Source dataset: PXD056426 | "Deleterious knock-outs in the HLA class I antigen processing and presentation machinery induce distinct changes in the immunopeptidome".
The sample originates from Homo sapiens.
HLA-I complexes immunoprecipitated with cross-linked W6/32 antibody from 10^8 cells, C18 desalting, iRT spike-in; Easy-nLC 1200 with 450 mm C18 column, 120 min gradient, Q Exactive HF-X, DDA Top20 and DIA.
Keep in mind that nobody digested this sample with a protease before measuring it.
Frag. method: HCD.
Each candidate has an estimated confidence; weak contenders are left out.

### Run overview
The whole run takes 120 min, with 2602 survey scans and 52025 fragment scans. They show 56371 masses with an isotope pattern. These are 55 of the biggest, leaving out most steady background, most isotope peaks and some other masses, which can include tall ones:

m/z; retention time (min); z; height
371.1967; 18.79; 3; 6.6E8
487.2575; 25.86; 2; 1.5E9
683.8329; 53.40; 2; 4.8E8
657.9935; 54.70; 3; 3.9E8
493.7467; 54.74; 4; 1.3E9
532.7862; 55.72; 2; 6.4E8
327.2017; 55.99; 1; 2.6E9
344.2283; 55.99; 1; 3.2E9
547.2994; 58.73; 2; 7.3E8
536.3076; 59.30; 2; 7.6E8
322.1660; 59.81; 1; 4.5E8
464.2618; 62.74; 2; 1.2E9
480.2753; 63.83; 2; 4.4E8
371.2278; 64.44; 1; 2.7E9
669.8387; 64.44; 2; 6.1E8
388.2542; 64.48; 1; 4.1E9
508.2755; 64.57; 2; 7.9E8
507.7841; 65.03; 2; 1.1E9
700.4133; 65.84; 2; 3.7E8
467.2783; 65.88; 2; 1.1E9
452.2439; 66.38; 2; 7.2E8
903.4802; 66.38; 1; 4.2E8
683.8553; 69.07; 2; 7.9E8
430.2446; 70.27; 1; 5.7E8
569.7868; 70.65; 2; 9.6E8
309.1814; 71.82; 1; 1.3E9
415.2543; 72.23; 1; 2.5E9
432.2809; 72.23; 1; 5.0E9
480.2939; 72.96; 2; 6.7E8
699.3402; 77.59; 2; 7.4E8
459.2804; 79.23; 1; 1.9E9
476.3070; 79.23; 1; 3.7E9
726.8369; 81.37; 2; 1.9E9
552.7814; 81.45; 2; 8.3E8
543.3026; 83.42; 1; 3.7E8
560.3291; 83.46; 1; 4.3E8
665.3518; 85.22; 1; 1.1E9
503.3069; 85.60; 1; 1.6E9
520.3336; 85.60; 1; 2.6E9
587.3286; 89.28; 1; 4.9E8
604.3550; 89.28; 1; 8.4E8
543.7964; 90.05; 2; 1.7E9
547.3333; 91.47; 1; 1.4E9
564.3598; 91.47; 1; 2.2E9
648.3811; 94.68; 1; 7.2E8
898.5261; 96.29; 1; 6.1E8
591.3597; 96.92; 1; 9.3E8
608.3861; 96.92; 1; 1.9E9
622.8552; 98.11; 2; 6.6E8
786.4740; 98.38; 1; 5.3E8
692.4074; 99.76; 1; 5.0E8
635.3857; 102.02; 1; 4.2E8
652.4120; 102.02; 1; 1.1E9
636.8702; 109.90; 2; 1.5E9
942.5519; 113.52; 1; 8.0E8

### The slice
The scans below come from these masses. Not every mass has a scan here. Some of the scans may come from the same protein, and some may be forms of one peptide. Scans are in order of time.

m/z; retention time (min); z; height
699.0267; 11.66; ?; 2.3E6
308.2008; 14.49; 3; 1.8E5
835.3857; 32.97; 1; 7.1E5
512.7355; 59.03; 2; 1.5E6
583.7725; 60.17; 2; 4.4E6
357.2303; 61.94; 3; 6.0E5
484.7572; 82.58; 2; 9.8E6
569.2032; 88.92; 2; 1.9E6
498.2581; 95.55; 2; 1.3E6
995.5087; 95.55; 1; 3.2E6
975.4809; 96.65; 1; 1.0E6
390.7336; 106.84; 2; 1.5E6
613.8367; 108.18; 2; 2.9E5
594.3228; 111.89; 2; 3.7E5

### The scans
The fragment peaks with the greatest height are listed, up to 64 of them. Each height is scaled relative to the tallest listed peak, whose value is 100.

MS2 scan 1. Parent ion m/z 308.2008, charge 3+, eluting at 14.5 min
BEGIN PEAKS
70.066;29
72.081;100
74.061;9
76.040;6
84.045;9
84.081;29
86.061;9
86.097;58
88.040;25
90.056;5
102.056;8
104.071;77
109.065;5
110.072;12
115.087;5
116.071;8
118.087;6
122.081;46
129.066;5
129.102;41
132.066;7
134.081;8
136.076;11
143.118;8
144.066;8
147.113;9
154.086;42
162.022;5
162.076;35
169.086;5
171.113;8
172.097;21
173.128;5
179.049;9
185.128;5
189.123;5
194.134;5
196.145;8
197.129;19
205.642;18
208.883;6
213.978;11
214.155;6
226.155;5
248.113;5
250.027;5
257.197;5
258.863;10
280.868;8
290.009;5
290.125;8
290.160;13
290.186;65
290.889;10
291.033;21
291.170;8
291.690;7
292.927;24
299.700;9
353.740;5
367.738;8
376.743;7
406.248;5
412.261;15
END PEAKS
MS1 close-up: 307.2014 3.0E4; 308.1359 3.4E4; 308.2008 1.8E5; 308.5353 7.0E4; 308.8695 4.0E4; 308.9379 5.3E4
Peak assignments:
m/z 90.056: y1 +A
m/z 189.123: y2 +V
m/z 291.690: y5^2+ +HKK
m/z 376.743: y7^2+ +GI
m/z 412.261: y8^2+ +A
m/z 171.113: b2 +VA
m/z 367.738: b7^2+
m/z 143.118: a2
m/z 72.081: V immonium
m/z 84.081: K-NH3 immonium
m/z 86.097: L/I immonium
m/z 110.072: H immonium
Sequence: VAGIHKKVA (95%)
From: Large ribosomal subunit protein eL13 (RPL13, P26373)

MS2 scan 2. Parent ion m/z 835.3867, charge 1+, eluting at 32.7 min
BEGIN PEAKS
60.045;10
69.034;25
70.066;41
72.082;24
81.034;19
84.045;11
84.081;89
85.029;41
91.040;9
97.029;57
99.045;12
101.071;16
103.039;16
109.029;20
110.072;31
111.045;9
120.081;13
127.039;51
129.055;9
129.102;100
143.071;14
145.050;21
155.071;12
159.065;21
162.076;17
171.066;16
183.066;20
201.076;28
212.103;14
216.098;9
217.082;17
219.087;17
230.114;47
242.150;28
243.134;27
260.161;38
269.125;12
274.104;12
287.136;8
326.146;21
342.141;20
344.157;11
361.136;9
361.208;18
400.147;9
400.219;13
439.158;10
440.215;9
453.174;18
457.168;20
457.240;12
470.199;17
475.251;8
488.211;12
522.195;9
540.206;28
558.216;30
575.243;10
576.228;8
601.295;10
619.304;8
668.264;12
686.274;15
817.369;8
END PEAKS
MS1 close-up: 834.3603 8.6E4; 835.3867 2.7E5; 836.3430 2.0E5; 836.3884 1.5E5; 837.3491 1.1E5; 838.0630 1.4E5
Peak assignments:
m/z 260.161: y2 +QL
m/z 361.208: y3 +T
m/z 475.251: y5 +GG
m/z 619.304: y7 +GS
m/z 217.082: b2 +SE
m/z 274.104: b3 +G
m/z 361.136: b4 +S
m/z 576.228: b7 +GGT
m/z 242.150: y2-H2O
m/z 400.219: y4-H2O
m/z 457.240: y5-H2O
m/z 601.295: y7-H2O
m/z 400.147: b5-H2O
m/z 457.168: b6-H2O
m/z 558.216: b7-H2O
m/z 686.274: b8-H2O
m/z 60.045: a1
m/z 817.369: p-H2O
m/z 84.045: E-H2O immonium
m/z 101.071: Q immonium
Sequence: SEGSGGTQL (99%)
From: PACRG-like protein (PACRGL, Q8N7B6)

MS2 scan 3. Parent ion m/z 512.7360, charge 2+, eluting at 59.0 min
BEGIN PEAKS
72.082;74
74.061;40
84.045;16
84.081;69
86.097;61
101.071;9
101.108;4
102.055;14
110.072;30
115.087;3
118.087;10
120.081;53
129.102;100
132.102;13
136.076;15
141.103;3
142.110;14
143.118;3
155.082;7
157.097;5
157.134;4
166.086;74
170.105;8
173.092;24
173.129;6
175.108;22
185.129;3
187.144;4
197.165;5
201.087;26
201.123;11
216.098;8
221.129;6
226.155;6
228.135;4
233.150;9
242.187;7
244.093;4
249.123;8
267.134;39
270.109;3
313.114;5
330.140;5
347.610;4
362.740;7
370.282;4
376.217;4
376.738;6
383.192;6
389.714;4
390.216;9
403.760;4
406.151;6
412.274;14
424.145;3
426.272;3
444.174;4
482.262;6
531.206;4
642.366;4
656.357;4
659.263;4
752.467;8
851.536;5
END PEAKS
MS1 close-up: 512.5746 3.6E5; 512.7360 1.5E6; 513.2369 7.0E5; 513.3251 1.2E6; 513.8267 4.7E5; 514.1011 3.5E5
Peak assignments:
m/z 166.086: y1 +F
m/z 267.134: y2 +T
m/z 201.087: b2 +AE
m/z 444.174: b4 +EN
m/z 531.206: b5 +S
m/z 659.263: b6 +Q
m/z 249.123: y2-H2O
m/z 173.092: a2
m/z 330.140: int NSQ
m/z 72.082: V immonium
m/z 74.061: T immonium
m/z 84.045: E-H2O immonium
m/z 101.071: Q immonium
m/z 102.055: E immonium
m/z 120.081: F immonium
Sequence: AEENSQVTF (99%)
From: Centlein (CNTLN, Q9NXG0)
Probable co-eluting peptide: KLKPGDLVGV, 2+, precursor 513.33. Ions: y1 118.087, y2 175.108, b2 242.187, b3 370.282, y7 656.357, b7 752.467, b8 851.536

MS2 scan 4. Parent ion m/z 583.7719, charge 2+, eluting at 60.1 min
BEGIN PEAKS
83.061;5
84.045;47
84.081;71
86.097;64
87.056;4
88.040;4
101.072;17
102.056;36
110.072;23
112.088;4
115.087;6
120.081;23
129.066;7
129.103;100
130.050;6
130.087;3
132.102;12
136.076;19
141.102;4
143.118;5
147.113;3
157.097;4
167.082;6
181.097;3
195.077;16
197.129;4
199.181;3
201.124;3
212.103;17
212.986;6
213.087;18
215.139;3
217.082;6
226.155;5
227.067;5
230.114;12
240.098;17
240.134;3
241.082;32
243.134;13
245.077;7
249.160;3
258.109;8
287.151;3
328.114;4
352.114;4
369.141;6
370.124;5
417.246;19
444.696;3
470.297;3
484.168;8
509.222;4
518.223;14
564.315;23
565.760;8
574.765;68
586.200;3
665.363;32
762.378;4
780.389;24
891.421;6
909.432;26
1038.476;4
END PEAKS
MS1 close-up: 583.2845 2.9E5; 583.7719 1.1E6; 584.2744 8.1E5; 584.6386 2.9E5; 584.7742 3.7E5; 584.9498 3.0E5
Peak assignments:
m/z 132.102: y1 +L
m/z 417.246: y3 +RE
m/z 564.315: y4 +F
m/z 665.363: y5 +T
m/z 780.389: y6 +D
m/z 909.432: y7 +E
m/z 1038.476: y8 +E
m/z 258.109: b2 +QE
m/z 518.223: b8^2+
m/z 243.134: y2-H2O
m/z 762.378: y6-H2O
m/z 891.421: y7-H2O
m/z 240.098: b2-H2O
m/z 241.082: b2-NH3
m/z 369.141: b3-H2O
m/z 370.124: b3-NH3
m/z 484.168: b4-H2O
m/z 586.200: b5-NH3
m/z 444.696: b7-H2O^2+
m/z 509.222: b8-H2O^2+
m/z 101.072: a1
m/z 230.114: a2
m/z 574.765: p-H2O^2+
m/z 217.082: int DT
m/z 227.067: int ED-H2O
m/z 245.077: int ED
m/z 84.045: E-H2O immonium
m/z 86.097: L/I immonium
m/z 88.040: D immonium
m/z 102.056: E immonium
m/z 112.088: R-NH3 immonium
m/z 120.081: F immonium
Sequence: QEEDTFREL (99%)
From: ATPase family AAA domain-containing protein 2 (ATAD2, Q6PL18)

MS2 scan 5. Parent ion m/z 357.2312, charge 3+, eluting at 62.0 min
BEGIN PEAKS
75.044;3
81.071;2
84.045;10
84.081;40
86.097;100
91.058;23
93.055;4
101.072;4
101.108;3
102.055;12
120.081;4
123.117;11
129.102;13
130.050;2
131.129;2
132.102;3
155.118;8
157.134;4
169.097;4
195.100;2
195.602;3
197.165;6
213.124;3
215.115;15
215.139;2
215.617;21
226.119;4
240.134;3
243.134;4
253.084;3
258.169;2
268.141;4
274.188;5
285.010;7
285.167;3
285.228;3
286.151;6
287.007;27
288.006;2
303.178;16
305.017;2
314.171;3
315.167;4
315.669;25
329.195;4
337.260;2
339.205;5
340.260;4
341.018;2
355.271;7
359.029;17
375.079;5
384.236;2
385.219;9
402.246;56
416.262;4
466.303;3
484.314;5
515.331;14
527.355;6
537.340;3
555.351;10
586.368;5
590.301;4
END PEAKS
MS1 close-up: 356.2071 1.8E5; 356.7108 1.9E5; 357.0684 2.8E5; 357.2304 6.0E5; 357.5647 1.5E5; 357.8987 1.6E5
Peak assignments:
m/z 274.188: y2 +RV
m/z 402.246: y3 +Q
m/z 515.331: y4 +L
m/z 258.169: y4^2+
m/z 586.368: y5 +A
m/z 355.271: b3 +KIL
m/z 484.314: b4 +E
m/z 555.351: b5 +A
m/z 384.236: y3-H2O
m/z 385.219: y3-NH3
m/z 337.260: b3-H2O
m/z 466.303: b4-H2O
m/z 537.340: b5-H2O
m/z 101.108: a1
m/z 527.355: a5
m/z 314.171: int LEA
m/z 84.045: E-H2O immonium
m/z 84.081: K-NH3 immonium
m/z 86.097: L/I immonium
m/z 101.072: Q immonium
m/z 102.055: E immonium
Sequence: KILEALQRV (99%)
From: ATPase family AAA domain-containing protein 2 (ATAD2, Q6PL18)

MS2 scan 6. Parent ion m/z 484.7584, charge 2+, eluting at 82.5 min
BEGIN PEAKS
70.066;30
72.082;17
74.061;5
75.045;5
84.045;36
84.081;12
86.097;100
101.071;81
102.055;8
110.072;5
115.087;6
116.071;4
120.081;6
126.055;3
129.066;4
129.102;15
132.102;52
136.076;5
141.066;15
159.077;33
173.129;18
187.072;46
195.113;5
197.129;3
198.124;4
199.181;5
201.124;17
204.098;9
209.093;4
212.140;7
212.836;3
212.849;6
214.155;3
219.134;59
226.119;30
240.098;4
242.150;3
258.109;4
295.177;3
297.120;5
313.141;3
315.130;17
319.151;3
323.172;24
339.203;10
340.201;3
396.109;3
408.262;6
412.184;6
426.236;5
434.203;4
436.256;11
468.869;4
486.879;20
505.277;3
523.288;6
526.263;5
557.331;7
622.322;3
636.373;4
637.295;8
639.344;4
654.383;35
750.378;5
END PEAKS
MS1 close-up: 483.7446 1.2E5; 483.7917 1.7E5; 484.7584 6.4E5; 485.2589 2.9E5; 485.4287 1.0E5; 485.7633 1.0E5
Peak assignments:
m/z 132.102: y1 +L
m/z 219.134: y2 +S
m/z 557.331: y5 +PQL
m/z 654.383: y6 +P
m/z 187.072: b2 +GE
m/z 315.130: b3 +Q
m/z 412.184: b4 +P
m/z 637.295: b6 +PQ
m/z 750.378: b7 +L
m/z 201.124: y2-H2O
m/z 636.373: y6-H2O
m/z 297.120: b3-H2O
m/z 159.077: a2
m/z 195.113: int PP
m/z 198.124: int QP-CO
m/z 214.155: int QL-CO
m/z 226.119: int QP
m/z 240.098: int EQ-H2O
m/z 242.150: int QL
m/z 258.109: int EQ
m/z 323.172: int QPP
m/z 339.203: int PQL
m/z 426.236: int PQLS
m/z 436.256: int PPQL
m/z 523.288: int PPQLS
m/z 70.066: P immonium
m/z 84.045: E-H2O immonium
m/z 86.097: L/I immonium
m/z 101.071: Q immonium
m/z 102.055: E immonium
Sequence: GEQPPQLSL (99%)
From: Phosphatidate phosphatase LPIN1 (LPIN1, Q14693)

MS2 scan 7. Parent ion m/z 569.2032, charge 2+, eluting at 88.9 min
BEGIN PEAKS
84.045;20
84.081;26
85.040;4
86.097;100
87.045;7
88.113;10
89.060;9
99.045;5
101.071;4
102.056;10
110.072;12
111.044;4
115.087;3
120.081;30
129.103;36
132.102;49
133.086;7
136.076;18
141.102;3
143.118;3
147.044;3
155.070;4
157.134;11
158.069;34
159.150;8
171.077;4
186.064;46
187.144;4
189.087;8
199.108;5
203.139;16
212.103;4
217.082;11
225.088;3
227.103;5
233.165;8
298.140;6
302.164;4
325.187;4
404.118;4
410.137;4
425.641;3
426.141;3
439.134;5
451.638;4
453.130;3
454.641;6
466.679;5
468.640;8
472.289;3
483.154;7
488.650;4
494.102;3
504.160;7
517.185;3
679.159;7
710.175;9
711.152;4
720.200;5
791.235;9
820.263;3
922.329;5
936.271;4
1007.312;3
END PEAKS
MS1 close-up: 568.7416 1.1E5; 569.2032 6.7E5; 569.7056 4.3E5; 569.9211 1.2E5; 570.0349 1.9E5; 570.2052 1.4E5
Peak assignments: nothing assigned
Sequence: unidentified

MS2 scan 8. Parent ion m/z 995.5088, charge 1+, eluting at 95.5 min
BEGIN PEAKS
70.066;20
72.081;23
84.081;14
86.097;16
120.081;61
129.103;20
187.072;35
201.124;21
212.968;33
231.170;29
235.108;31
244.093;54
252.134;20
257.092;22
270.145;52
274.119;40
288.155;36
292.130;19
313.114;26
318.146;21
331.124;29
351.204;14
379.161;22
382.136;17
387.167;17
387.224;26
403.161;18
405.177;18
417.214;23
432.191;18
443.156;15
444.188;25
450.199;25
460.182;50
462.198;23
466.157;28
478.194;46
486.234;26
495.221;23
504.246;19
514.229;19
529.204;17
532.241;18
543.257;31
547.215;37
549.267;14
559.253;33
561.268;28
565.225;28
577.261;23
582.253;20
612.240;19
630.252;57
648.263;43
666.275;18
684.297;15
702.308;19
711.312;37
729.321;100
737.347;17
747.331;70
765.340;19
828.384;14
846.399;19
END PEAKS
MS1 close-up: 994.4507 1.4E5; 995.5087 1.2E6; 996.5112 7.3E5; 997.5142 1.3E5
Peak assignments:
m/z 231.170: y2 +VL
m/z 187.072: b2 +GE
m/z 244.093: b3 +G
m/z 331.124: b4 +S
m/z 478.194: b5 +F
m/z 565.225: b6 +S
m/z 666.275: b7 +T
m/z 765.340: b8 +V
m/z 460.182: b5-H2O
m/z 547.215: b6-H2O
m/z 648.263: b7-H2O
m/z 747.331: b8-H2O
m/z 846.399: b9-H2O
m/z 450.199: a5
m/z 737.347: a8
m/z 270.145: int STV-H2O
m/z 274.119: int GSF-H2O
m/z 288.155: int STV
m/z 292.130: int GSF
m/z 379.161: int GSFS
m/z 387.224: int STVV
m/z 72.081: V immonium
m/z 86.097: L/I immonium
m/z 120.081: F immonium
Sequence: GEGSFSTVVL (99%)
From: 3-phosphoinositide-dependent protein kinase 1 (PDPK1, O15530) (or a close relative)

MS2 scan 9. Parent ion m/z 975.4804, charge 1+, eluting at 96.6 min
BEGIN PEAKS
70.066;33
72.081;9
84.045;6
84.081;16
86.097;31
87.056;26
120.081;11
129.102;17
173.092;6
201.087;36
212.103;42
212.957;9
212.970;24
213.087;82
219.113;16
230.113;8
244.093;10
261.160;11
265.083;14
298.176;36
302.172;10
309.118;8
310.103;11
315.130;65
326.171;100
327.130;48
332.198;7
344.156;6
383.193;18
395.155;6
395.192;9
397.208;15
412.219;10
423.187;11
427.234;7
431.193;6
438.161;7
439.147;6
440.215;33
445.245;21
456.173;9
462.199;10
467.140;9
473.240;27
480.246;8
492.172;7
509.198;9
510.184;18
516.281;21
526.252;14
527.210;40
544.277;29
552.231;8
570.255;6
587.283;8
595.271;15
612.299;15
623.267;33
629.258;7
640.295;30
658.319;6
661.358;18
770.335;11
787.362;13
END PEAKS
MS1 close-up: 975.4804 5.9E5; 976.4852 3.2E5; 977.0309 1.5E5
Peak assignments:
m/z 661.358: y6
m/z 201.087: b2 +AE
m/z 315.130: b3 +N
m/z 527.210: b5 +PD
m/z 640.295: b6 +I
m/z 787.362: b7 +F
m/z 395.155: b4-NH3
m/z 509.198: b5-H2O
m/z 510.184: b5-NH3
m/z 623.267: b6-NH3
m/z 770.335: b7-NH3
m/z 173.092: a2
m/z 612.299: a6
m/z 326.171: int PDI
m/z 327.130: int NPD
m/z 332.198: int IFA
m/z 440.215: int NPDI
m/z 456.173: int ENPD
m/z 473.240: int PDIF
m/z 544.277: int PDIFA
m/z 70.066: P immonium
m/z 72.081: V immonium
m/z 84.045: E-H2O immonium
m/z 86.097: L/I immonium
m/z 87.056: N immonium
m/z 120.081: F immonium
Sequence: AENPDIFAV (99%)
From: High affinity cationic amino acid transporter 1 (SLC7A1, P30825)

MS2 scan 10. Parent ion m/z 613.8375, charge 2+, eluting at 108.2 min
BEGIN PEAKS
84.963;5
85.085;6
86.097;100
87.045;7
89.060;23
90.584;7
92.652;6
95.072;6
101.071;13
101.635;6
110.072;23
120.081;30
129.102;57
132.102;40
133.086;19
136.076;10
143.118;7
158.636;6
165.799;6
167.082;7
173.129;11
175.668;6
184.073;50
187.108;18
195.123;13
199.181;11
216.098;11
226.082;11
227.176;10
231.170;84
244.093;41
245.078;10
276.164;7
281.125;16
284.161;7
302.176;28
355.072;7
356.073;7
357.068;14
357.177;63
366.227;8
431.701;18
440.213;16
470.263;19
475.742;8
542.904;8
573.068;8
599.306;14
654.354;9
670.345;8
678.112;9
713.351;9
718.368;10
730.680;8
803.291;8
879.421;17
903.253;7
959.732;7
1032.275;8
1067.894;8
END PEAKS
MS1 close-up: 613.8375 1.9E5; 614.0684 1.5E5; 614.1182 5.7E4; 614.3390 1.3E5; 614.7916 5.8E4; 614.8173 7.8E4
Peak assignments:
m/z 132.102: y1 +L
m/z 231.170: y2 +V
m/z 244.093: b2 +NE
m/z 357.177: b3 +L
m/z 470.263: b4 +L
m/z 599.306: b5 +E
m/z 713.351: b6 +N
m/z 226.082: b2-H2O
m/z 879.421: b8-H2O
m/z 216.098: a2
m/z 187.108: int SV
m/z 199.181: int LL-CO
m/z 227.176: int LL
m/z 284.161: int PSV
m/z 86.097: L/I immonium
Sequence: NELLENPSVVL (99%)
From: Rho guanine nucleotide exchange factor 26 (ARHGEF26, Q96DR7)

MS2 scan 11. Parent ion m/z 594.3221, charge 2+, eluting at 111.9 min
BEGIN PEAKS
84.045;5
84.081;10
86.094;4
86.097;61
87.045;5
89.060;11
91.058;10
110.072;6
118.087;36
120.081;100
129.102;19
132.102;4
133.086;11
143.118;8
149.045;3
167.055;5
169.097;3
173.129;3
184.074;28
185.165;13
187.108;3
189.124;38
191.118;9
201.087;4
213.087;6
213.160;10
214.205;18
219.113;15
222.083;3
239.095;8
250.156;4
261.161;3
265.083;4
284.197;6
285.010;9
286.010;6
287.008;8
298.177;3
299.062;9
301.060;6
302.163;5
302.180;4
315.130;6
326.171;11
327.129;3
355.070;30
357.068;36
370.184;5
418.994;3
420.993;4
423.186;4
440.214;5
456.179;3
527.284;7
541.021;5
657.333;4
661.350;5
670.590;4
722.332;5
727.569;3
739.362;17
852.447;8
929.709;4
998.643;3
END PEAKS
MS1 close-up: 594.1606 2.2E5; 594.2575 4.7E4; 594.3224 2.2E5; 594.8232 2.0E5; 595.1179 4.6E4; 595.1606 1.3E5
Against scan 9, the neutral mass is about 212.16 Da heavier. Recurring here: scan 9's y6. Shifted by that mass: scan 9's b3 to 527.284 (b5 here), b5 to 739.362 (b7 here), b6 to 852.447 (b8 here).
Peak assignments:
m/z 118.087: y1 +V
m/z 189.124: y2 +A
m/z 661.350: y6
m/z 213.160: b2 +VL
m/z 284.197: b3 +A
m/z 527.284: b5 +EN
m/z 739.362: b7 +PD
m/z 852.447: b8 +I
m/z 722.332: b7-NH3
m/z 185.165: a2
m/z 191.118: int FA-CO
m/z 201.087: int AE
m/z 213.087: int PD
m/z 219.113: int FA
m/z 261.161: int IF
m/z 315.130: int AEN
m/z 326.171: int PDI
m/z 327.129: int NPD
m/z 440.214: int NPDI
m/z 84.045: E-H2O immonium
m/z 86.097: L/I immonium
m/z 120.081: F immonium
Sequence: VLAENPDIFAV (99%)
From: High affinity cationic amino acid transporter 1 (SLC7A1, P30825)

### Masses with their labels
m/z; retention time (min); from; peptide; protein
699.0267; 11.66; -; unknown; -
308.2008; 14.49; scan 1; VAGIHKKVA; RPL13
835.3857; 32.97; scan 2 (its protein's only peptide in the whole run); SEGSGGTQL; PACRGL (rests on one peptide)
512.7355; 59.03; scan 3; AEENSQVTF; CNTLN
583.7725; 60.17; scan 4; QEEDTFREL; ATAD2
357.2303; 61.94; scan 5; KILEALQRV; ATAD2
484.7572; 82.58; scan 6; GEQPPQLSL; LPIN1
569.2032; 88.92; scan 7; unknown; -
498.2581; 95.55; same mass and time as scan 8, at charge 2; GEGSFSTVVL; PDPK1 (or a close relative)
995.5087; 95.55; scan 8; GEGSFSTVVL; PDPK1 (or a close relative)
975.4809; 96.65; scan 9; AENPDIFAV; SLC7A1
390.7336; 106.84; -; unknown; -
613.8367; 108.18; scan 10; NELLENPSVVL; ARHGEF26
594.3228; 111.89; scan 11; VLAENPDIFAV; SLC7A1

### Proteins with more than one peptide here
- Scans 4 and 5: 2 peptides of ATPase family AAA domain-containing protein 2 (ATAD2, Q6PL18). These scans cover residues 715-723 and 981-989 of its 1390 residues.
- Scans 9 and 11: 2 peptides of High affinity cationic amino acid transporter 1 (SLC7A1, P30825). These scans cover residues 159-169 of its 629 residues.